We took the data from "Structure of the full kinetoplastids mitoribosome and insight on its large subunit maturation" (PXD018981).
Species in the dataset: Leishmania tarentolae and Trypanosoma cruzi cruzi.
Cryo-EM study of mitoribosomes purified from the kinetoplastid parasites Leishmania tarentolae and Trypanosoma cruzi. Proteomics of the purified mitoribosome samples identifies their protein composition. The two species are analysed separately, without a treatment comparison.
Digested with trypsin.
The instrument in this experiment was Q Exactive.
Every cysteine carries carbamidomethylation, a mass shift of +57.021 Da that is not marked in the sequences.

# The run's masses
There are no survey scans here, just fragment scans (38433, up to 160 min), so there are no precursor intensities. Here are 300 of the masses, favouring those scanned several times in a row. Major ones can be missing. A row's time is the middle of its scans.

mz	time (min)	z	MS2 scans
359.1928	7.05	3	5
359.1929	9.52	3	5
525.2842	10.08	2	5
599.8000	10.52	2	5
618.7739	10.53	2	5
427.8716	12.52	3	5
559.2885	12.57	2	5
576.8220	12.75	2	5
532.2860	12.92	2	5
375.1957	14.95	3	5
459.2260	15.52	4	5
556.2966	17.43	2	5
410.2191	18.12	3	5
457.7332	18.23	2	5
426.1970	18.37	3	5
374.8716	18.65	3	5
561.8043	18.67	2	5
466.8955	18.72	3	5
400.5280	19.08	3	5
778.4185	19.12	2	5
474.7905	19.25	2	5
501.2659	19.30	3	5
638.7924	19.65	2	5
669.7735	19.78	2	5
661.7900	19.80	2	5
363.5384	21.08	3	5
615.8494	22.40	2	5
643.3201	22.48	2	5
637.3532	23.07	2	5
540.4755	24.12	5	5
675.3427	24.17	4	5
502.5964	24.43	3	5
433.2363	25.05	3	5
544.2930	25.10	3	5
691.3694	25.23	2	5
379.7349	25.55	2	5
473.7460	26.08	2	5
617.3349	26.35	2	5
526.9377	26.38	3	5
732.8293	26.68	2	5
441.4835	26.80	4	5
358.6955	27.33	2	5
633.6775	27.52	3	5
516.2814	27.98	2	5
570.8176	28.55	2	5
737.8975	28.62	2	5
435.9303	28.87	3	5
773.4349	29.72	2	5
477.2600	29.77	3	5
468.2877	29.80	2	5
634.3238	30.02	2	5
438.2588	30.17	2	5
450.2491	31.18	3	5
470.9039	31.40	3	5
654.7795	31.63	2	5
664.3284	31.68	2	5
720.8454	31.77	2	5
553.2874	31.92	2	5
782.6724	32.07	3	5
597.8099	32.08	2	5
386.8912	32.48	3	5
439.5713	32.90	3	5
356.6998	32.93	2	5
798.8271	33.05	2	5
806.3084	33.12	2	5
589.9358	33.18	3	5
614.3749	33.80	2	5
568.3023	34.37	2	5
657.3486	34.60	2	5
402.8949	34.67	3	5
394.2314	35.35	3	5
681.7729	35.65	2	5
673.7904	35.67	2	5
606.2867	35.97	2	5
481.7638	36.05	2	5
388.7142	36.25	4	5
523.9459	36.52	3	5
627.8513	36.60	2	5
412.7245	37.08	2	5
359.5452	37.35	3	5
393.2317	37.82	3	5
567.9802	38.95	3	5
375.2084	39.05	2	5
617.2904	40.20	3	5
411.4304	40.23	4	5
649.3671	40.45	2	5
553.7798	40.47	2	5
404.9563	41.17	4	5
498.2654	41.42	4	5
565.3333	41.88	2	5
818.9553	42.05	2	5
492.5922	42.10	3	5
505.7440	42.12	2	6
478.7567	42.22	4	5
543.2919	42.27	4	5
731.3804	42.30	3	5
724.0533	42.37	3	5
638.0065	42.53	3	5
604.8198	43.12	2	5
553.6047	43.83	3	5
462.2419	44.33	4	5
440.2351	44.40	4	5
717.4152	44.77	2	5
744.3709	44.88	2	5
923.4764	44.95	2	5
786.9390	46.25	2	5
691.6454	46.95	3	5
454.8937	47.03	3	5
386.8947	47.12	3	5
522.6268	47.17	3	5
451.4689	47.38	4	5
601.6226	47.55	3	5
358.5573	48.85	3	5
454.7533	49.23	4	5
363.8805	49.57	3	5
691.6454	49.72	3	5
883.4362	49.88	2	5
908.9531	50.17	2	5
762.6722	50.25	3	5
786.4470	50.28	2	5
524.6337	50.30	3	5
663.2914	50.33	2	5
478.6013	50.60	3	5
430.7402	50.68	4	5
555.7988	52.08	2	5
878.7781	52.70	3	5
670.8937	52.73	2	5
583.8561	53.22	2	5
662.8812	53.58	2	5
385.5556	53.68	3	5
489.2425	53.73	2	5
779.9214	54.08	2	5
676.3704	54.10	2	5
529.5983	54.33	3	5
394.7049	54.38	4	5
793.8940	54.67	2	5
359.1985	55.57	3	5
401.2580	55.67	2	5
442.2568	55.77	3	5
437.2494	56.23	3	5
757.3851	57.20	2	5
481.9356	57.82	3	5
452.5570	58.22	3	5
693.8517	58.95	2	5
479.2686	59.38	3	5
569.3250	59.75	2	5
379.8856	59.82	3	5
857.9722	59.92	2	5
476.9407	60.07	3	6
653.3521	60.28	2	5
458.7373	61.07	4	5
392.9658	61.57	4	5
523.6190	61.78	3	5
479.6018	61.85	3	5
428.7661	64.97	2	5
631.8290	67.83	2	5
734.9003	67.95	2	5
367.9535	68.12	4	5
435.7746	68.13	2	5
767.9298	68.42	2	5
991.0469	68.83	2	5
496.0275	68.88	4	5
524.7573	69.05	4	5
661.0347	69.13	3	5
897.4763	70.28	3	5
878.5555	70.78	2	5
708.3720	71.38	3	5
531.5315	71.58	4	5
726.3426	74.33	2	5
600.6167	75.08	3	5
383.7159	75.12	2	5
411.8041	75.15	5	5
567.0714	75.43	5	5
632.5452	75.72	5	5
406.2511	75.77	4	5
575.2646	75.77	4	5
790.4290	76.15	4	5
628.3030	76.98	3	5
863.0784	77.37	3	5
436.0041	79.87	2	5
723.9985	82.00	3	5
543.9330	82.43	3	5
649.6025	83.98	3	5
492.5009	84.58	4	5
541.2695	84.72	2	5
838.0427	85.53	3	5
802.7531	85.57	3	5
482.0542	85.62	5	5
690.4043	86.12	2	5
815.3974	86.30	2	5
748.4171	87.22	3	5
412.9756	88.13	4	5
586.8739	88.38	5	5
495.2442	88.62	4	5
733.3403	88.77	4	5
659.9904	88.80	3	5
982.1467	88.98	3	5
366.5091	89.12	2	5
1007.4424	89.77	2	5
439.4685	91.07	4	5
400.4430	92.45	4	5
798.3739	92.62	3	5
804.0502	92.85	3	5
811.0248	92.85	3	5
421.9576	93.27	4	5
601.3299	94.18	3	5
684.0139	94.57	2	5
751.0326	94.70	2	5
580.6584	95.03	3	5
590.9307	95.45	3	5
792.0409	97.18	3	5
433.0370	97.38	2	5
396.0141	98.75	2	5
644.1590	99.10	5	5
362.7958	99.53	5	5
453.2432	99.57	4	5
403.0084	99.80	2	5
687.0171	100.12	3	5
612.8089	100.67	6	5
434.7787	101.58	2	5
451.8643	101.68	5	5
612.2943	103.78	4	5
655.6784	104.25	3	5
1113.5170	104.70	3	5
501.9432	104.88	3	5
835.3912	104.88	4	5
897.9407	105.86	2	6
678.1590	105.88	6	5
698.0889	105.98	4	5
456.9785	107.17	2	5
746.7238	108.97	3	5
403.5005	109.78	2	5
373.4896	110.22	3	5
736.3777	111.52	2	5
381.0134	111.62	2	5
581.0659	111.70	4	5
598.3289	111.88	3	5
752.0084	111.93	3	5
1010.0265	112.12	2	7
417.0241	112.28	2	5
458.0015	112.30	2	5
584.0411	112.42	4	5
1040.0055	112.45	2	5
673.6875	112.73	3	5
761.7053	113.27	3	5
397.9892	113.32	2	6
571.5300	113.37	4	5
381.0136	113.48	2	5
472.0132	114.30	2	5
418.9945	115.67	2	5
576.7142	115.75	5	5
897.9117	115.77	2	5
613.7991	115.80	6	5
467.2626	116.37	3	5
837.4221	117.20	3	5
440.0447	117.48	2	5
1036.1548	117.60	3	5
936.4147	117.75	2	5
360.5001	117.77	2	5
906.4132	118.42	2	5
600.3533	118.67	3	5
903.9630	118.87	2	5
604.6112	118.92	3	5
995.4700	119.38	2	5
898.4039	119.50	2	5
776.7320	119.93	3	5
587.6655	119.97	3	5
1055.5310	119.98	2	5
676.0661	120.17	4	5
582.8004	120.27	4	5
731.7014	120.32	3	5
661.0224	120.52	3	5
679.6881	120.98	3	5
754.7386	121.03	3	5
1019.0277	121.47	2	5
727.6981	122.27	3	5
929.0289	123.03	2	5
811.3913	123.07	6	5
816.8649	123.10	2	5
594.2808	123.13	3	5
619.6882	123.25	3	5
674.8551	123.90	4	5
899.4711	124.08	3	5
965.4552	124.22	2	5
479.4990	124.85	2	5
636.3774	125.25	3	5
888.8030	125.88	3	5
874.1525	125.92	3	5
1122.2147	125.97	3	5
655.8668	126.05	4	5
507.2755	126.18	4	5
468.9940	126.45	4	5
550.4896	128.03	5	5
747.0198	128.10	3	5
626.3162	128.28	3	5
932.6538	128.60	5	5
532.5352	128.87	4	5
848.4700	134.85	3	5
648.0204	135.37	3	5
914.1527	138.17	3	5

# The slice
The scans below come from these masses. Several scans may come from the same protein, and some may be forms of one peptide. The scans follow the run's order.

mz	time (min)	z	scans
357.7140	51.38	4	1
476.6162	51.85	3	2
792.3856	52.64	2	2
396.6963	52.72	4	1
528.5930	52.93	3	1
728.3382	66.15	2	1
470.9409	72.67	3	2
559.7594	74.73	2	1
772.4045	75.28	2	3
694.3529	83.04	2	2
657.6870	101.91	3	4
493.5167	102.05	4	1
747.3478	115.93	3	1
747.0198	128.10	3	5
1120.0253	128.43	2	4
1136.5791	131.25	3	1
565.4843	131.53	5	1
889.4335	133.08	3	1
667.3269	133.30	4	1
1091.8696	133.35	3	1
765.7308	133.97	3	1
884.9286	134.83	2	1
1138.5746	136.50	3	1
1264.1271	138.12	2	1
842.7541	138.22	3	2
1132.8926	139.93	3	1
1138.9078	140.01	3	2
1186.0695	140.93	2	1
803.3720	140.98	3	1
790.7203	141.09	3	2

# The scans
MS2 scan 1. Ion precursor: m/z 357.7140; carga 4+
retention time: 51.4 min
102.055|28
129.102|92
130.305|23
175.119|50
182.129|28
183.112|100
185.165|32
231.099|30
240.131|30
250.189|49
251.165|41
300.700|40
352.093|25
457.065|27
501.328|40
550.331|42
Ions assigned: 175.12: y1 +R | 501.33: y4 +AVR | 251.17: y4^2 | 300.70: y5^2 +V | 550.33: y9^2 | 102.06: E immonium
Match: QVTEEKLVAVRR (confidence 0.90)
From: LysM domain-containing protein (Tc00.1047053507941.10, Q4DEM5, Trypanosoma cruzi)

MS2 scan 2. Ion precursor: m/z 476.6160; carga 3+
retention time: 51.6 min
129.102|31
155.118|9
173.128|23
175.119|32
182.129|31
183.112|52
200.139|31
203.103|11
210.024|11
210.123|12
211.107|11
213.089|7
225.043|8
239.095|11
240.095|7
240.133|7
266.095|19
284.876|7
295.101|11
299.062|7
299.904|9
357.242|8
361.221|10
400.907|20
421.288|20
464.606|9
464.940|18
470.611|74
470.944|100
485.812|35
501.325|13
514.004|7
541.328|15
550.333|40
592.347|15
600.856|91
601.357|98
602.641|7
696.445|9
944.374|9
The same neutral mass as scan 1, in a different charge state and at about the same time. The peaks in common include that scan's y1, y4 and y9^2.
Ions assigned: 175.12: y1 +R | 501.33: y4 +AVR | 357.24: y6^2 +LV | 421.29: y7^2 +K | 485.81: y8^2 +E | 550.33: y9^2 +E | 600.86: y10^2 +T | 400.91: y10^3 | 696.45: y6-NH3 | 541.33: y9-H2O^2 | 592.35: y10-NH3^2 | 210.12: b2-H2O | 211.11: b2-NH3 | 200.14: a2 | 470.61: precursor-H2O^3 | 470.94: precursor-NH3^3 | 601.36: y10^2 isotope
Match: QVTEEKLVAVRR (confidence 0.99)
From: LysM domain-containing protein (Tc00.1047053507941.10, Q4DEM5, Trypanosoma cruzi)

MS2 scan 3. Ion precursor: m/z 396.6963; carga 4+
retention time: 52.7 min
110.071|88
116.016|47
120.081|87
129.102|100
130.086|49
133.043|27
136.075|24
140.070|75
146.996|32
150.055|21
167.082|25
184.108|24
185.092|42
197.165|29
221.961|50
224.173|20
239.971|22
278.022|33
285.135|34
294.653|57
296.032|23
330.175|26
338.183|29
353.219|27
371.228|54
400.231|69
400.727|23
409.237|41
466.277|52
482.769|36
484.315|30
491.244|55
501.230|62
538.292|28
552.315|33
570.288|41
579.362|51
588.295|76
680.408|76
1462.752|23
Ions assigned: 466.28: y3 +YRK | 579.36: y4 +I | 680.41: y5 +T | 409.24: y6^2 +H | 482.77: y7^2 +F | 129.10: y1-H2O | 130.09: y1-NH3 | 400.23: y6-H2O^2 | 400.73: y6-NH3^2 | 538.29: y8-H2O^2 | 110.07: H immonium | 120.08: F immonium | 133.04: C(cam) immonium | 136.08: Y immonium
Match: QTTCEFHTIYRK (confidence 0.90)
From: LysM domain-containing protein (Tc00.1047053507941.10, Q4DEM5, Trypanosoma cruzi)

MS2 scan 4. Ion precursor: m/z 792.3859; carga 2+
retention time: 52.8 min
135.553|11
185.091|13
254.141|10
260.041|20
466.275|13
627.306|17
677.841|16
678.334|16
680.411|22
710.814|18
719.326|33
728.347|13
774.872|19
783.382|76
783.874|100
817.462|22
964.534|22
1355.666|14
Ions assigned: 466.28: y3 +YRK | 680.41: y5 +TI | 817.46: y6 +H | 964.53: y7 +F | 627.31: y9^2 +CE | 677.84: y10^2 +T | 728.35: y11^2 +T | 719.33: b11^2 | 710.81: b11-NH3^2 | 783.38: precursor-H2O^2 | 783.87: precursor-NH3^2
Match: QTTCEFHTIYRK (confidence 0.99)
From: LysM domain-containing protein (Tc00.1047053507941.10, Q4DEM5, Trypanosoma cruzi)

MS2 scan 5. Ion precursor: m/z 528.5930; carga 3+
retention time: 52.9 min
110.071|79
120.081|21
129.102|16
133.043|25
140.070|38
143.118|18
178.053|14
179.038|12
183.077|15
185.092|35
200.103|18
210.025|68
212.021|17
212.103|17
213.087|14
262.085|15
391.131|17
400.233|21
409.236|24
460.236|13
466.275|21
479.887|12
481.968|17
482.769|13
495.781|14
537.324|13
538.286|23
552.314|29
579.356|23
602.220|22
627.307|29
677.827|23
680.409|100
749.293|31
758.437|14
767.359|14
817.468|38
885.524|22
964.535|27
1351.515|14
The same neutral mass as scan 4, in a different charge state and at about the same time. Shared peaks include scan 4's y3, y5, y6, y7, y9^2 and y10^2.
Ions assigned: 466.28: y3 +YRK | 579.36: y4 +I | 680.41: y5 +T | 817.47: y6 +H | 409.24: y6^2 | 964.54: y7 +F | 482.77: y7^2 | 627.31: y9^2 +CE | 677.83: y10^2 +T | 129.10: y1-H2O | 400.23: y6-H2O^2 | 538.29: y8-H2O^2 | 212.10: b2-H2O | 213.09: b2-NH3 | 602.22: b5-H2O | 749.29: b6-H2O | 262.09: int TC | 110.07: H immonium | 120.08: F immonium | 133.04: C(cam) immonium
Match: QTTCEFHTIYRK (confidence 0.99)
From: LysM domain-containing protein (Tc00.1047053507941.10, Q4DEM5, Trypanosoma cruzi)

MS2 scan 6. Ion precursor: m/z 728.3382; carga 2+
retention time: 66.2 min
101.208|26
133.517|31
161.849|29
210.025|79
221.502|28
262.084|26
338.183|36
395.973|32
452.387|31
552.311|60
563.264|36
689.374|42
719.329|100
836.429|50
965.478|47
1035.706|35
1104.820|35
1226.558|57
Against scan 5, the neutral mass is about 128.10 Da lighter. Moved by the same mass, divided by the ion's charge: that scan's y3 to 338.18 (y2 here), y5 to 552.31 (y4 here), y6 to 689.37 (y5 here), y7 to 836.43 (y6 here), y9^2 to 563.26 (y8^2 here).
Ions assigned: 338.18: y2 +YR | 552.31: y4 +TI | 689.37: y5 +H | 836.43: y6 +F | 965.48: y7 +E | 563.26: y8^2 +C | 1226.56: y9 +T | 719.33: precursor-H2O^2 | 262.08: int TC
Match: QTTCEFHTIYR (confidence 0.99)
From: LysM domain-containing protein (Tc00.1047053507941.10, Q4DEM5, Trypanosoma cruzi)

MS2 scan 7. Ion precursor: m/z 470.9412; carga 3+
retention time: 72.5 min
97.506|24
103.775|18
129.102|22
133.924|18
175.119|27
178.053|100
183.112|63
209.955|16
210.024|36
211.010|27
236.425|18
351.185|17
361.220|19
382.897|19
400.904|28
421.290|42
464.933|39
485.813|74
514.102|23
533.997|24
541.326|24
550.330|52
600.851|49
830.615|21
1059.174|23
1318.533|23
Relative to scan 2, the neutral mass is about 17.02 Da lighter. Recurring here: that scan's y1, y7^2, y8^2, y9^2, y10^2 and y10^3.
Ions assigned: 175.12: y1 +R | 421.29: y7^2 | 485.81: y8^2 +E | 550.33: y9^2 +E | 600.85: y10^2 +T | 400.90: y10^3 | 541.33: y9-H2O^2 | 183.11: a2 | 464.93: precursor-H2O^3
Match: (pyro)-QVTEEKLVAVRR (confidence 0.90)
From: LysM domain-containing protein (Tc00.1047053507941.10, Q4DEM5, Trypanosoma cruzi)

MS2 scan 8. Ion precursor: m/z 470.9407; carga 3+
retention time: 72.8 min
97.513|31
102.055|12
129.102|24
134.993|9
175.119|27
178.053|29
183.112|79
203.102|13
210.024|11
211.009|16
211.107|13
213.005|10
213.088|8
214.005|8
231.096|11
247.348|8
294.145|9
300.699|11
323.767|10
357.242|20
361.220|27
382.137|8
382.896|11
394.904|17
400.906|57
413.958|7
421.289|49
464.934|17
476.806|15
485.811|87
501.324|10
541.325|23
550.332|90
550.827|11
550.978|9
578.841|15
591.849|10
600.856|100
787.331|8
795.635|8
Same precursor as scan 7 and at about the same time. Recurring here: that scan's y1, y7^2, y8^2, y9^2, y10^2 and y10^3.
Ions assigned: 175.12: y1 +R | 501.32: y4 +AVR | 300.70: y5^2 +V | 357.24: y6^2 +L | 421.29: y7^2 +K | 485.81: y8^2 +E | 550.33: y9^2 +E | 600.86: y10^2 +T | 400.91: y10^3 | 211.11: b2 +(pyro)-QV | 476.81: y8-H2O^2 | 541.33: y9-H2O^2 | 591.85: y10-H2O^2 | 294.15: b3-H2O | 183.11: a2 | 464.93: precursor-H2O^3 | 203.10: int TE-CO | 213.09: int TE-H2O | 231.10: int TE | 102.06: E immonium
Match: (pyro)-QVTEEKLVAVRR (confidence 0.99)
From: LysM domain-containing protein (Tc00.1047053507941.10, Q4DEM5, Trypanosoma cruzi)

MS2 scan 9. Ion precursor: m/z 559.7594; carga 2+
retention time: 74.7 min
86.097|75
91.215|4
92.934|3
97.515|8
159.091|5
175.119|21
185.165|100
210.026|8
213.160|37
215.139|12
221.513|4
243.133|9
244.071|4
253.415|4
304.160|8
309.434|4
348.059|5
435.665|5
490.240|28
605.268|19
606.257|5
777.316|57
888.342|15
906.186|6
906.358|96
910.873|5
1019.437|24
Ions assigned: 175.12: y1 +R | 304.16: y2 +E | 490.24: y3 +W | 605.27: y4 +D | 777.32: y6 +GD | 906.36: y7 +E | 1019.44: y8 +L | 213.16: b2 +VL | 888.34: y7-H2O | 185.17: a2 | 215.14: int LE-CO | 243.13: int LE | 86.10: L/I immonium | 159.09: W immonium
Match: VLEGDDWER (confidence 0.99)
From: LysM domain-containing protein (Tc00.1047053507941.10, Q4DEM5, Trypanosoma cruzi)

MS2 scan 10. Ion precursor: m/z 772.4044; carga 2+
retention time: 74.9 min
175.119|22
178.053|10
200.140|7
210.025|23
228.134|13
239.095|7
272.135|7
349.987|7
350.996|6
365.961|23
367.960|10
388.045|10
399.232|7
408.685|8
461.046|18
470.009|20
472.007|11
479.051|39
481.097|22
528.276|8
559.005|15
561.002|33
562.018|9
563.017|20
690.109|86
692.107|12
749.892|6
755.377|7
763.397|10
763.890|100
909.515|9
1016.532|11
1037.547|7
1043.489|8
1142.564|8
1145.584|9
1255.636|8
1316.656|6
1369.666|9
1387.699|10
Ions assigned: 175.12: y1 +R | 1016.53: y8 | 1145.58: y9 +E | 1387.70: y11 +LE | 399.23: b3 +RLE | 528.28: b4 +E | 408.69: b6^2 +QC | 1043.49: b8 +LN | 1142.56: b9 +V | 1255.64: b10 +I | 1369.67: b11 +N | 272.14: y2-NH3 | 763.40: precursor-H2O^2 | 763.89: precursor-NH3^2
Match: RLEEQCLNVINR (confidence 0.99)
From: LysM domain-containing protein (Tc00.1047053507941.10, Q4DEM5, Trypanosoma cruzi)

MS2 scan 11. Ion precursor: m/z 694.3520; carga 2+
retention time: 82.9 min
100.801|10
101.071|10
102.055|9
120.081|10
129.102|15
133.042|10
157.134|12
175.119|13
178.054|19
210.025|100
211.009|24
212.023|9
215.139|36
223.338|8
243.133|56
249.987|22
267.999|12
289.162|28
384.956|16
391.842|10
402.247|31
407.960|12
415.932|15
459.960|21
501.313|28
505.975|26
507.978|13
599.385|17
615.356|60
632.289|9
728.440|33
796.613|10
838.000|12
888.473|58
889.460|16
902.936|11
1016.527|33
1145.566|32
Compared with scan 10, the neutral mass is about 156.10 Da lighter. The peaks in common include that scan's y1, y8 and y9. Shifted by that mass: scan 10's b3 to 243.13 (b2 here).
Ions assigned: 175.12: y1 +R | 289.16: y2 +N | 402.25: y3 +I | 501.31: y4 +V | 615.36: y5 +N | 728.44: y6 +L | 888.47: y7 +C | 1016.53: y8 +Q | 1145.57: y9 +E | 243.13: b2 +LE | 215.14: a2 | 101.07: Q immonium | 102.06: E immonium | 133.04: C(cam) immonium
Match: LEEQCLNVINR (confidence 0.99)
From: LysM domain-containing protein (Tc00.1047053507941.10, Q4DEM5, Trypanosoma cruzi)

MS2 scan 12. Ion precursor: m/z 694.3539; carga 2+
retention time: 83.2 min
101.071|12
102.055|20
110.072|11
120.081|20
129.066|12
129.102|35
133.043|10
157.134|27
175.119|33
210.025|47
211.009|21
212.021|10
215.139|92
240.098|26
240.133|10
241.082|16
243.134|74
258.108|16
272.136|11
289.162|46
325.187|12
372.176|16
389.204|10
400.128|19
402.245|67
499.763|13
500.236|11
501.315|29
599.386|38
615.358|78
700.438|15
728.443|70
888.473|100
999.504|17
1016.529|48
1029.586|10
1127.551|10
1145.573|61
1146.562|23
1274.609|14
Same precursor as scan 11 and at about the same time. Shared peaks include scan 11's y2, y3, y4, y5, y6, y7, y8 and y9.
Ions assigned: 175.12: y1 +R | 289.16: y2 +N | 402.25: y3 +I | 501.32: y4 +V | 615.36: y5 +N | 728.44: y6 +L | 888.47: y7 +C | 1016.53: y8 +Q | 1145.57: y9 +E | 1274.61: y10 +E | 243.13: b2 +LE | 372.18: b3 +E | 500.24: b4 +Q | 272.14: y2-NH3 | 999.50: y8-NH3 | 215.14: a2 | 240.10: int EQ-H2O | 258.11: int EQ | 101.07: Q immonium | 102.06: E immonium | 133.04: C(cam) immonium
Match: LEEQCLNVINR (confidence 0.99)
From: LysM domain-containing protein (Tc00.1047053507941.10, Q4DEM5, Trypanosoma cruzi)

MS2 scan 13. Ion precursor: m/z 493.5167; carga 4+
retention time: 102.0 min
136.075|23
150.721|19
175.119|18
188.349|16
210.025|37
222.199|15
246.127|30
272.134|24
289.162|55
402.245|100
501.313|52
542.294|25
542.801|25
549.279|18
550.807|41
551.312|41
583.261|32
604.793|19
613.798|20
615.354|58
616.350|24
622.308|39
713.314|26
Against scan 12, this peptide measures about 583.34 Da heavier. The peaks in common include scan 12's y1, y2, y3, y4 and y5.
Ions assigned: 175.12: y1 +R | 289.16: y2 +N | 402.25: y3 +I | 501.31: y4 +V | 615.35: y5 +N | 542.29: b9^2 | 622.31: b10^2 +C | 272.13: y2-NH3 | 613.80: b10-NH3^2 | 542.80: b9^2 isotope
Match: ADLKRLEEQCLNVINR (confidence 0.90)
From: LysM domain-containing protein (Tc00.1047053507941.10, Q4DEM5, Trypanosoma cruzi)

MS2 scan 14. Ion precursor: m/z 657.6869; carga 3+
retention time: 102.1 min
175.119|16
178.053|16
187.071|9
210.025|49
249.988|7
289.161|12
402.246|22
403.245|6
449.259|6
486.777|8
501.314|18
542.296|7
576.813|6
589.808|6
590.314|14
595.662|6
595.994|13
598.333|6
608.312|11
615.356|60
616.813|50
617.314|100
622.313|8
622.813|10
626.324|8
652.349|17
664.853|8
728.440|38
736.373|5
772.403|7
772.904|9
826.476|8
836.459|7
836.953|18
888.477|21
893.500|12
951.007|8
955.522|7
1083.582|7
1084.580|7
Same neutral mass as scan 13, at another charge and at about the same time. Shared peaks include scan 13's b9^2, b10^2, y1, y2, y3, y4 and y5.
Ions assigned: 175.12: y1 +R | 289.16: y2 +N | 402.25: y3 +I | 501.31: y4 +V | 615.36: y5 +N | 728.44: y6 +L | 888.48: y7 +C | 772.40: y12^2 | 836.46: y13^2 +K | 595.66: y14^3 +L | 187.07: b2 +AD | 826.48: b7 | 955.52: b8 +E | 1083.58: b9 +Q | 542.30: b9^2 | 622.31: b10^2 +C | 598.33: y5-NH3 | 622.81: b10^2 isotope | 772.90: y12^2 isotope | 1084.58: b9 isotope
Match: ADLKRLEEQCLNVINR (confidence 0.99)
From: LysM domain-containing protein (Tc00.1047053507941.10, Q4DEM5, Trypanosoma cruzi)

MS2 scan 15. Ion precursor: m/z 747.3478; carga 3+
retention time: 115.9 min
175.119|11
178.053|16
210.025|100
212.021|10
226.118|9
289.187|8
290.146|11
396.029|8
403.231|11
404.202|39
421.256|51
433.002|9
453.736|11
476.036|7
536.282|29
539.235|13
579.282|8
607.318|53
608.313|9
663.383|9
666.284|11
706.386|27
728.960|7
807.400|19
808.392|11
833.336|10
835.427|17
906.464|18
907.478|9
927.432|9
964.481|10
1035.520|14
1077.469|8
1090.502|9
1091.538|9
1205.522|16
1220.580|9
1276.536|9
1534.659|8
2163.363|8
Ions assigned: 175.12: y1 +R | 421.26: y3 +FV | 536.28: y4 +N(deam) | 607.32: y5 +A | 706.39: y6 +V | 835.43: y7 +E | 964.48: y8 +E | 1035.52: y9 +A | 226.12: b3 +AGP | 927.43: b9 | 1090.50: b10 +Y | 1205.52: b11 +D | 1534.66: b14 +AEE
Match: AGPFGRPDEYDAEEVAN(deam)FVR (confidence 0.99)
From: LysM domain-containing protein (Tc00.1047053507941.10, Q4DEM5, Trypanosoma cruzi)

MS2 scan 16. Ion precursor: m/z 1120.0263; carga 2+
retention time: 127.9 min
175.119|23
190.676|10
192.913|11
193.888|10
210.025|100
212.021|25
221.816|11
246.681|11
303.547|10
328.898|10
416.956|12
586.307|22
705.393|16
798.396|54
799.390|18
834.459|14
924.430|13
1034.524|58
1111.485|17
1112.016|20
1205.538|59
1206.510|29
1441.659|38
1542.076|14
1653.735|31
Compared with scan 15, the neutral mass is about 0.98 Da lighter. The peaks in common include that scan's b11 and y1. Moved by the same mass: scan 15's y6 to 705.39, y9 to 1034.52.
Ions assigned: 175.12: y1 +R | 705.39: y6 | 1034.52: y9 +AEE | 1441.66: y12 +EYD | 1653.74: y14 +PD | 586.31: b6 | 798.40: b8 +PD | 1205.54: b11 +EYD
Match: AGPFGRPDEYDAEEVANFVR (confidence 0.90)
From: LysM domain-containing protein (Tc00.1047053507941.10, Q4DEM5, Trypanosoma cruzi)

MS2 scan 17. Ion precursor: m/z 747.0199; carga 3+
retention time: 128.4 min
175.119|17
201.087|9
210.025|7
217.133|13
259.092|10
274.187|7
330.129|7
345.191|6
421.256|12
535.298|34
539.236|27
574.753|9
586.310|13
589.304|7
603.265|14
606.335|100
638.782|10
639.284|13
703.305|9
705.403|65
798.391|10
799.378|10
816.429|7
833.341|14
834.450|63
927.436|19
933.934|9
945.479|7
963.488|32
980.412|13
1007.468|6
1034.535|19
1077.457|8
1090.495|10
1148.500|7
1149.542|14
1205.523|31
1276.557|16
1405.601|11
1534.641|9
The same neutral mass as scan 16, at another charge. Recurring here: scan 16's b6, b8, b11, y1, y6 and y9.
Ions assigned: 175.12: y1 +R | 274.19: y2 +V | 421.26: y3 +F | 535.30: y4 +N | 606.34: y5 +A | 705.40: y6 +V | 834.45: y7 +E | 963.49: y8 +E | 1034.54: y9 +A | 933.93: y16^2 | 1007.47: y17^2 +F | 586.31: b6 | 798.39: b8 +PD | 927.44: b9 +E | 1090.50: b10 +Y | 1205.52: b11 +D | 603.27: b11^2 | 1276.56: b12 +A | 638.78: b12^2 | 1405.60: b13 +E | 703.31: b13^2 | 1534.64: b14 +E | 589.30: y5-NH3 | 816.43: y7-H2O | 945.48: y8-H2O | 201.09: int AE | 259.09: int EE | 330.13: int AEE | 639.28: b12^2 isotope
Match: AGPFGRPDEYDAEEVANFVR (confidence 0.99)
From: LysM domain-containing protein (Tc00.1047053507941.10, Q4DEM5, Trypanosoma cruzi)

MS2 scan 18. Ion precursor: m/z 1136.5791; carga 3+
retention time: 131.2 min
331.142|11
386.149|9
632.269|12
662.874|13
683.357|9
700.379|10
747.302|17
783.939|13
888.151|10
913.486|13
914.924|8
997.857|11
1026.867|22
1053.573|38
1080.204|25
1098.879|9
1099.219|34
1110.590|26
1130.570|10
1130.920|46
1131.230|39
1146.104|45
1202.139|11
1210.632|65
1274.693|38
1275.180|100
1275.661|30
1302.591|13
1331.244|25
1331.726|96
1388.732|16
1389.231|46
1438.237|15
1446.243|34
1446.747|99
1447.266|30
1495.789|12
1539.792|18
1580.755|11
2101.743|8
Ions assigned: 700.38: y7 | 913.49: y9 +NV | 662.87: y14^2 | 783.94: y16^2 +LE | 1053.57: y21^2 | 1110.59: y22^2 +N | 1146.10: y23^2 +A | 1210.63: y24^2 +E | 1274.69: y25^2 +K | 1331.24: y26^2 +L | 1388.73: y27^2 +D | 1446.24: y28^2 +D | 1495.79: y29^2 +V | 1098.88: y32^3 +GCS | 331.14: b3 +LGC | 632.27: b6 +SVD | 747.30: b7 +D | 1302.59: b12 | 683.36: y7-NH3 | 1202.14: y24-NH3^2 | 1130.57: precursor-H2O^3 | 1130.92: precursor-NH3^3 | 1099.22: y32^3 isotope | 1389.23: y27^2 isotope | 1446.75: y28^2 isotope
Match: LGCSVDDLKEANPAIEELEAGAVLNVPGGASRR (confidence 0.90)
From: LysM domain-containing protein (Tc00.1047053507941.10, Q4DEM5, Trypanosoma cruzi)

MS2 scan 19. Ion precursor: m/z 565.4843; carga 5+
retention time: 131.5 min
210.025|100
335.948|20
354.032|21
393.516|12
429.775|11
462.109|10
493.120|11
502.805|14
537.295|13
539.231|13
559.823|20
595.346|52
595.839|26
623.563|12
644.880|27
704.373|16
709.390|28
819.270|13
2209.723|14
Ions assigned: 502.81: y8^2 | 559.82: y9^2 +N | 595.35: y10^2 +A | 644.88: y11^2 +V
Match: AGPFGRPDEYDAEEVANFVRADLKR isolated at M+1 (confidence 0.60)
From: LysM domain-containing protein (Tc00.1047053507941.10, Q4DEM5, Trypanosoma cruzi), if the peptide is right

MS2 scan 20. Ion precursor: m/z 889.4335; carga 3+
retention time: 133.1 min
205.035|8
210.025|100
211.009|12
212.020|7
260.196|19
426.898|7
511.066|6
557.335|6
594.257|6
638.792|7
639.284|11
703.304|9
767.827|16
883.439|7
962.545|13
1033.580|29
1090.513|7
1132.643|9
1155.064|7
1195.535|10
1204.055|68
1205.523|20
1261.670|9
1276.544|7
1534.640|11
Relative to scan 17, the neutral mass is about 427.24 Da heavier. Recurring here: scan 17's b10, b11, b12, b12^2, b13^2 and b14. Shifted by that mass: that scan's y4 to 962.55 (y8 here), y5 to 1033.58 (y9 here), y6 to 1132.64 (y10 here), y7 to 1261.67 (y11 here).
Ions assigned: 260.20: y2 +LK | 962.55: y8 | 1033.58: y9 +A | 1132.64: y10 +V | 1261.67: y11 +E | 1090.51: b10 | 1205.52: b11 +D | 1276.54: b12 +A | 638.79: b12^2 | 703.30: b13^2 +E | 1534.64: b14 +E | 767.83: b14^2 | 1204.06: b22^2 | 594.26: b11-H2O^2 | 1195.54: b22-NH3^2 | 883.44: precursor-H2O^3
Match: AGPFGRPDEYDAEEVANFVRADLK (confidence 0.90)
From: LysM domain-containing protein (Tc00.1047053507941.10, Q4DEM5, Trypanosoma cruzi)

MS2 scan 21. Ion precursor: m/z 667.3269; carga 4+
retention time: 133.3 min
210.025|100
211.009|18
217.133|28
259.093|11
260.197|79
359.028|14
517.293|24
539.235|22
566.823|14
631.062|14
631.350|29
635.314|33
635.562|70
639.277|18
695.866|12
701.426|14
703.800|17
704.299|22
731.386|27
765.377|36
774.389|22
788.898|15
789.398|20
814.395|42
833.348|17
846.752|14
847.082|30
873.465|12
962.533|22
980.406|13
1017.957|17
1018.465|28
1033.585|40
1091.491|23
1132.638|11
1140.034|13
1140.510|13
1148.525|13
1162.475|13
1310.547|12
The same neutral mass as scan 20, in a different charge state and at about the same time. Recurring here: that scan's y2, y8, y9 and y10.
Ions assigned: 260.20: y2 +LK | 701.43: y6 | 962.53: y8 +NF | 1033.59: y9 +A | 517.29: y9^2 | 1132.64: y10 +V | 566.82: y10^2 | 631.35: y11^2 +E | 695.87: y12^2 +E | 731.39: y13^2 +A | 788.90: y14^2 +D | 765.38: y20^3 | 814.40: y21^3 +F | 846.75: y22^3 +P | 635.31: y22^4 | 635.56: y22^4 isotope | 789.40: y14^2 isotope | 847.08: y22^3 isotope
Match: AGPFGRPDEYDAEEVANFVRADLK (confidence 0.99)
From: LysM domain-containing protein (Tc00.1047053507941.10, Q4DEM5, Trypanosoma cruzi)

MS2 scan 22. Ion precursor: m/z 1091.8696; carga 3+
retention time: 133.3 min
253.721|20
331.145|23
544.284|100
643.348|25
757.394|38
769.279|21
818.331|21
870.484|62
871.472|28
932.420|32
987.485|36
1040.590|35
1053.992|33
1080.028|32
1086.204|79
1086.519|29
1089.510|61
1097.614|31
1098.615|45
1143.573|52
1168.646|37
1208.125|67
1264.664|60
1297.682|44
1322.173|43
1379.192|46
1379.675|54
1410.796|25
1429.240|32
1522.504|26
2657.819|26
Ions assigned: 544.28: y6 | 643.35: y7 +V | 757.39: y8 +N | 870.48: y9 +L | 1040.59: y11 +AV | 1097.61: y12 +G | 1168.65: y13 +A | 1297.68: y14 +E | 1410.80: y15 +L | 1143.57: y23^2 | 1379.19: y27^2 | 331.15: b3 +LGC | 932.42: b17^2 | 1086.20: precursor-NH3^3
Match: LGCSVDDLKEANPAIEELEAGAVLNVPGGASR, carrying a sodium ion in place of a proton (+21.982 Da) at an undetermined site (confidence 0.40)
From: LysM domain-containing protein (Tc00.1047053507941.10, Q4DEM5, Trypanosoma cruzi), if the peptide is right

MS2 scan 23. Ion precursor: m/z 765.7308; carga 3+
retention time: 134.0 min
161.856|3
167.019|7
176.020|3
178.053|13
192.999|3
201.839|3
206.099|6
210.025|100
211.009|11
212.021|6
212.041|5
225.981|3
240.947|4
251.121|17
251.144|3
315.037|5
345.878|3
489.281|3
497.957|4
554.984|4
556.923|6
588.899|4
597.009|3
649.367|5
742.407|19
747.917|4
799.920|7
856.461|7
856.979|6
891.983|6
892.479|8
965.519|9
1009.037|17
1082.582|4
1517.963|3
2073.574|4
Ions assigned: 649.37: y12^2 | 742.41: y13^2 +W | 799.92: y14^2 +D | 856.46: y15^2 +L | 891.98: y16^2 +A | 965.52: y17^2 +F | 1009.04: y18^2 +S | 1082.58: y19^2 +F | 251.12: a2 | 892.48: y16^2 isotope
Match: MFSFALDWQSAPVNRLSVAR (confidence 0.90)
From: LysM domain-containing protein (Tc00.1047053507941.10, Q4DEM5, Trypanosoma cruzi)

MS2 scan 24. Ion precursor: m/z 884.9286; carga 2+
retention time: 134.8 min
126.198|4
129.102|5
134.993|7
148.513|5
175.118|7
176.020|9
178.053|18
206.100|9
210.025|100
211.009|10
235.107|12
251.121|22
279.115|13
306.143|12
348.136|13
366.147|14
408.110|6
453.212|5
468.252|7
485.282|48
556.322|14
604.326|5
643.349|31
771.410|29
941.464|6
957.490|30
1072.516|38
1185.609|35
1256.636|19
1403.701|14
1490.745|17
Ions assigned: 175.12: y1 +R | 485.28: y4 +PVN | 556.32: y5 +A | 643.35: y6 +S | 771.41: y7 +Q | 957.49: y8 +W | 1072.52: y9 +D | 1185.61: y10 +L | 1256.64: y11 +A | 1403.70: y12 +F | 1490.75: y13 +S | 279.12: b2 +MF | 366.15: b3 +S | 468.25: y4-NH3 | 348.14: b3-H2O | 251.12: a2 | 235.11: int FS | 306.14: int SFA | 453.21: int FSFA
Match: MFSFALDWQSAPVNR (confidence 0.99)
From: LysM domain-containing protein (Tc00.1047053507941.10, Q4DEM5, Trypanosoma cruzi)

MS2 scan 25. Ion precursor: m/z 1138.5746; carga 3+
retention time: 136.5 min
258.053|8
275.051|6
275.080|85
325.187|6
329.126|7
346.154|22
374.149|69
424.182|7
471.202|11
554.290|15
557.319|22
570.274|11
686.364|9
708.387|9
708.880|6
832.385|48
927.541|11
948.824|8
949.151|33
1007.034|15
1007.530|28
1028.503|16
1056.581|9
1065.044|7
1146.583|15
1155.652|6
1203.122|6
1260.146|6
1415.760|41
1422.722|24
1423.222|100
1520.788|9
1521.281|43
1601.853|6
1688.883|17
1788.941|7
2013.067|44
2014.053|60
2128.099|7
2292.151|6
Ions assigned: 557.32: y4 | 686.36: y5 +E | 927.54: y7 +KL | 1056.58: y8 +E | 1155.65: y9 +V | 1415.76: y11 +PY | 708.39: y11^2 | 1601.85: y12 +W | 1688.88: y13 +S | 2013.07: y16 +PQV | 1007.03: y16^2 | 2128.10: y17 +D | 1422.72: y24^2 | 1520.79: y26^2 +PV | 275.08: b2 +CN | 374.15: b3 +V | 471.20: b4 +P | 570.27: b5 +V | 258.05: b2-NH3 | 346.15: a3 | 325.19: int PQV | 554.29: int PGATNI | 1007.53: y16^2 isotope
Match: CNVPVPGATNIYDPQVSWPYVEKLEPWVR (confidence 0.99)
From: LysM domain-containing protein (Tc00.1047053507941.10, Q4DEM5, Trypanosoma cruzi)

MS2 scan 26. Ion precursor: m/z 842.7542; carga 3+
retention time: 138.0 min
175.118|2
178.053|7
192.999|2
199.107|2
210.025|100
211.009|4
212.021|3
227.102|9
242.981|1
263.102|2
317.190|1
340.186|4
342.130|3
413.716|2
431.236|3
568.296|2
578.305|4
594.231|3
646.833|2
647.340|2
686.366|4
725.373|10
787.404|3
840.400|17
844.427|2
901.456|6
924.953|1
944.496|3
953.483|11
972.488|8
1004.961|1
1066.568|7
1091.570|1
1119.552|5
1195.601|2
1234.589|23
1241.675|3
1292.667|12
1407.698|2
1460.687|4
Ions assigned: 175.12: y1 +R | 317.19: y3 +AA | 431.24: y4 +N | 578.31: y5 +F | 725.37: y6 +F | 840.40: y7 +D | 953.48: y8 +I | 1066.57: y9 +L | 1195.60: y10 +E | 1292.67: y11 +P | 646.83: y11^2 | 1407.70: y12 +D | 686.37: b6 | 787.40: b7 +T | 844.43: b8 +G | 901.46: b9 +G | 972.49: b10 +A | 1119.55: b11 +F | 1234.59: b12 +D | 1460.69: b14 +PE | 413.72: b8-H2O^2 | 944.50: a10 | 1091.57: a11 | 199.11: int PE-CO | 227.10: int PE | 263.10: int FD | 340.19: int PEL | 342.13: int DPE | 568.30: int PELID | 647.34: y11^2 isotope
Match: RVMEGLTGGAFDPELIDFFNAAR (confidence 0.99)
From: LysM domain-containing protein (Tc00.1047053507941.10, Q4DEM5, Trypanosoma cruzi)

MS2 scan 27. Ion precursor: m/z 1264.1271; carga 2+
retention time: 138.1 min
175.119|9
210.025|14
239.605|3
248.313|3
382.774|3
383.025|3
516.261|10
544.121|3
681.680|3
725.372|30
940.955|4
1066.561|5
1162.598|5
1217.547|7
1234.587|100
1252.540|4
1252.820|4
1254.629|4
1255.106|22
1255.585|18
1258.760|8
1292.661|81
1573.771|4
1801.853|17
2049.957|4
Ions assigned: 175.12: y1 +R | 725.37: y6 | 1066.56: y9 +LID | 1292.66: y11 +PE | 516.26: b4 | 1234.59: b12 | 1573.77: b15 +PEL | 1801.85: b17 +ID | 1217.55: b12-NH3 | 1254.63: precursor-H2O^2 | 1255.11: precursor-NH3^2
Match: RVMEGLTGGAFDPELIDFFNAAR isolated at M+1 (confidence 0.90)
From: LysM domain-containing protein (Tc00.1047053507941.10, Q4DEM5, Trypanosoma cruzi)

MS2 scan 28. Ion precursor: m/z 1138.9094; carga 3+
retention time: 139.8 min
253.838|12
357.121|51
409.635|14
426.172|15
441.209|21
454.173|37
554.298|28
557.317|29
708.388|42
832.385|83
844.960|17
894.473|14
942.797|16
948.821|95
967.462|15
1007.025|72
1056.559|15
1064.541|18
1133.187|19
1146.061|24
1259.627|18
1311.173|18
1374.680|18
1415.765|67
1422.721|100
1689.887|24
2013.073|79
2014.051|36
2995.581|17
Ions assigned: 557.32: y4 | 1415.77: y11 | 708.39: y11^2 | 844.96: y13^2 +SW | 894.47: y14^2 +V | 2013.07: y16 +PQ | 1007.03: y16^2 | 1064.54: y17^2 +D | 1146.06: y18^2 +Y | 1259.63: y20^2 +NI | 1422.72: y24^2 | 357.12: b3-NH3 | 454.17: b4-NH3 | 441.21: int PGATN
Match: CNVPVPGATNIYDPQVSWPYVEKLEPWVR isolated at M+1 (confidence 0.90)
From: LysM domain-containing protein (Tc00.1047053507941.10, Q4DEM5, Trypanosoma cruzi)

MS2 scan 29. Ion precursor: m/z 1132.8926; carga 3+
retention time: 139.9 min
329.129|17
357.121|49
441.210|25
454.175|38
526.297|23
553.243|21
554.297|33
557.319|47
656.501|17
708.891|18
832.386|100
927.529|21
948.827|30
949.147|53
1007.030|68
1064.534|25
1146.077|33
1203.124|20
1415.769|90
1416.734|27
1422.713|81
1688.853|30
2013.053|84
Ions assigned: 557.32: y4 | 927.53: y7 +KLE | 1415.77: y11 | 1688.85: y13 +SW | 2013.05: y16 +PQV | 1007.03: y16^2 | 1064.53: y17^2 +D | 1146.08: y18^2 +Y | 1422.71: y24^2 | 357.12: b3 +CN(-nh3)V | 454.18: b4 +P | 553.24: b5 +V | 329.13: a3 | 441.21: int PGATN
Match: CN(-nh3)VPVPGATNIYDPQVSWPYVEKLEPWVR (confidence 0.40)
From: LysM domain-containing protein (Tc00.1047053507941.10, Q4DEM5, Trypanosoma cruzi), if the peptide is right

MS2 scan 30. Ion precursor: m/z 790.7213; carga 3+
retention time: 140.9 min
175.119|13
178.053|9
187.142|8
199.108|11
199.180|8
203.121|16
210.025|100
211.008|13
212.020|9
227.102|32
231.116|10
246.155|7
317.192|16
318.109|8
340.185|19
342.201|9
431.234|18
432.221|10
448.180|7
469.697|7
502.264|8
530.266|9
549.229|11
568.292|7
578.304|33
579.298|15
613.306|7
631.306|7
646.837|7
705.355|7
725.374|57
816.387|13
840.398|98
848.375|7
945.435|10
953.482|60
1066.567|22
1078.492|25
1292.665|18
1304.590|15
Against scan 26, the neutral mass is about 156.10 Da lighter. Recurring here: scan 26's y4, y5, y6, y7, y8, y9, y11 and y11^2. Moved by the same mass: that scan's b6 to 530.27 (b5 here), b7 to 631.31 (b6 here), b10 to 816.39 (b9 here), b12 to 1078.49 (b11 here), b14 to 1304.59 (b13 here).
Ions assigned: 175.12: y1 +R | 246.16: y2 +A | 317.19: y3 +A | 431.23: y4 +N | 578.30: y5 +F | 725.37: y6 +F | 840.40: y7 +D | 953.48: y8 +I | 1066.57: y9 +L | 1292.67: y11 +PE | 646.84: y11^2 | 231.12: b2 +VM | 530.27: b5 +EGL | 631.31: b6 +T | 816.39: b9 +GGA | 1078.49: b11 +FD | 1304.59: b13 +PE | 613.31: b6-H2O | 945.44: b10-H2O | 203.12: a2 | 199.11: int PE-CO | 227.10: int PE | 318.11: int MEG | 340.19: int PEL | 342.20: int LID
Match: VMEGLTGGAFDPELIDFFNAAR (confidence 0.99)
From: LysM domain-containing protein (Tc00.1047053507941.10, Q4DEM5, Trypanosoma cruzi)

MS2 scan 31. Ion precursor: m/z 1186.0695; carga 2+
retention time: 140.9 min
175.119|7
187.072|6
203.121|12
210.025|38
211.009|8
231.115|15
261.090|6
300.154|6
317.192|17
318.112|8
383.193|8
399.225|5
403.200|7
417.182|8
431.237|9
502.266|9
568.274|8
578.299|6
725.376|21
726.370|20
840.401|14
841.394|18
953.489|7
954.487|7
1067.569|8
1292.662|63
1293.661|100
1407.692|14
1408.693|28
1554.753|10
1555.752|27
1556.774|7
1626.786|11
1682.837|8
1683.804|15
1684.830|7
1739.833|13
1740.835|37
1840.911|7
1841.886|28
Ions assigned: none
Match: no peptide assigned

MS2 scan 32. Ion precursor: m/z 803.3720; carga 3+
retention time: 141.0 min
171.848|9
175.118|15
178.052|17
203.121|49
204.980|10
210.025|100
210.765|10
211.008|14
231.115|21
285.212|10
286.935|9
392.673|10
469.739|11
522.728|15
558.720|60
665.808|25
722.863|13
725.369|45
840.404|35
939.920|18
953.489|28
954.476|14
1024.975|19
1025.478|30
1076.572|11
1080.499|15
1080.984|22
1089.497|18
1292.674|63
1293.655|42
Ions assigned: 175.12: y1 +R | 725.37: y6 | 840.40: y7 +D | 953.49: y8 +I | 1292.67: y11 +PEL | 939.92: y17^2 | 1024.98: y19^2 +GL | 1089.50: y20^2 +E | 231.12: b2 +VM | 1080.50: y20-H2O^2 | 1080.98: y20-NH3^2 | 203.12: a2 | 1025.48: y19^2 isotope
Match: VMEGLTGGAFDPELIDFFNAAR and a potassium ion in place of a proton (+37.956 Da), position not fixed by the fragments (confidence 0.40)
From: LysM domain-containing protein (Tc00.1047053507941.10, Q4DEM5, Trypanosoma cruzi), if the peptide is right

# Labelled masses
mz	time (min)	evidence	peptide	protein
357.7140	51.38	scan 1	QVTEEKLVAVRR	LysM domain-containing protein (Q4DEM5)
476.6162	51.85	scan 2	QVTEEKLVAVRR	LysM domain-containing protein (Q4DEM5)
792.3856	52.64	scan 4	QTTCEFHTIYRK	LysM domain-containing protein (Q4DEM5)
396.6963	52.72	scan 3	QTTCEFHTIYRK	LysM domain-containing protein (Q4DEM5)
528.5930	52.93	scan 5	QTTCEFHTIYRK	LysM domain-containing protein (Q4DEM5)
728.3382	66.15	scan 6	QTTCEFHTIYR	LysM domain-containing protein (Q4DEM5)
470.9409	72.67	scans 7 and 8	(pyro)-QVTEEKLVAVRR	LysM domain-containing protein (Q4DEM5)
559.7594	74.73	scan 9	VLEGDDWER	LysM domain-containing protein (Q4DEM5)
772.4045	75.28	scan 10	RLEEQCLNVINR	LysM domain-containing protein (Q4DEM5)
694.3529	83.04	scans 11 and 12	LEEQCLNVINR	LysM domain-containing protein (Q4DEM5)
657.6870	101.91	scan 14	ADLKRLEEQCLNVINR	LysM domain-containing protein (Q4DEM5)
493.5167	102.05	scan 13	ADLKRLEEQCLNVINR	LysM domain-containing protein (Q4DEM5)
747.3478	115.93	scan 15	AGPFGRPDEYDAEEVAN(deam)FVR	LysM domain-containing protein (Q4DEM5)
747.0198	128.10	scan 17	AGPFGRPDEYDAEEVANFVR	LysM domain-containing protein (Q4DEM5)
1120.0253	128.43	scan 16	AGPFGRPDEYDAEEVANFVR	LysM domain-containing protein (Q4DEM5)
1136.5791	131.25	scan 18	LGCSVDDLKEANPAIEELEAGAVLNVPGGASRR	LysM domain-containing protein (Q4DEM5)
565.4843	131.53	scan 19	AGPFGRPDEYDAEEVANFVRADLKR isolated at M+1 (uncertain)	LysM domain-containing protein (Q4DEM5), if the peptide is right
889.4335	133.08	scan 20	AGPFGRPDEYDAEEVANFVRADLK	LysM domain-containing protein (Q4DEM5)
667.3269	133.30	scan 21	AGPFGRPDEYDAEEVANFVRADLK	LysM domain-containing protein (Q4DEM5)
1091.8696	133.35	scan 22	LGCSVDDLKEANPAIEELEAGAVLNVPGGASR with a sodium ion in place of a proton (+21.982 Da) (unlocalised) (only a guess)	LysM domain-containing protein (Q4DEM5), if the peptide is right
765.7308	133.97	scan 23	MFSFALDWQSAPVNRLSVAR	LysM domain-containing protein (Q4DEM5)
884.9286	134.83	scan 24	MFSFALDWQSAPVNR	LysM domain-containing protein (Q4DEM5)
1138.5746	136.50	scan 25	CNVPVPGATNIYDPQVSWPYVEKLEPWVR	LysM domain-containing protein (Q4DEM5)
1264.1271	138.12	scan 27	RVMEGLTGGAFDPELIDFFNAAR isolated at M+1	LysM domain-containing protein (Q4DEM5)
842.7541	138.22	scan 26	RVMEGLTGGAFDPELIDFFNAAR	LysM domain-containing protein (Q4DEM5)
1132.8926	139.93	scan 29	CN(-nh3)VPVPGATNIYDPQVSWPYVEKLEPWVR (only a guess)	LysM domain-containing protein (Q4DEM5), if the peptide is right
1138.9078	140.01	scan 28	CNVPVPGATNIYDPQVSWPYVEKLEPWVR isolated at M+1	LysM domain-containing protein (Q4DEM5)
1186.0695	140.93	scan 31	unassigned	-
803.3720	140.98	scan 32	VMEGLTGGAFDPELIDFFNAAR with a potassium ion in place of a proton (+37.956 Da); the site is not settled (only a guess)	LysM domain-containing protein (Q4DEM5), if the peptide is right
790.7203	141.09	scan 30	VMEGLTGGAFDPELIDFFNAAR	LysM domain-containing protein (Q4DEM5)

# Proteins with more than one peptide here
- Scans 1, 2, 3, 4, 5, 6, 7, 8, 9, 10, 11, 12, 13, 14, 15, 16, 17, 18, 20, 21, 23, 24, 25, 26, 27, 28 and 30: 15 peptides of LysM domain-containing protein (Tc00.1047053507941.10, Q4DEM5, Trypanosoma cruzi). These scans cover residues 273-371, 428-439, 465-493 and 498-530 of its 818 residues. Scans 19, 22, 29 and 32 may belong here too.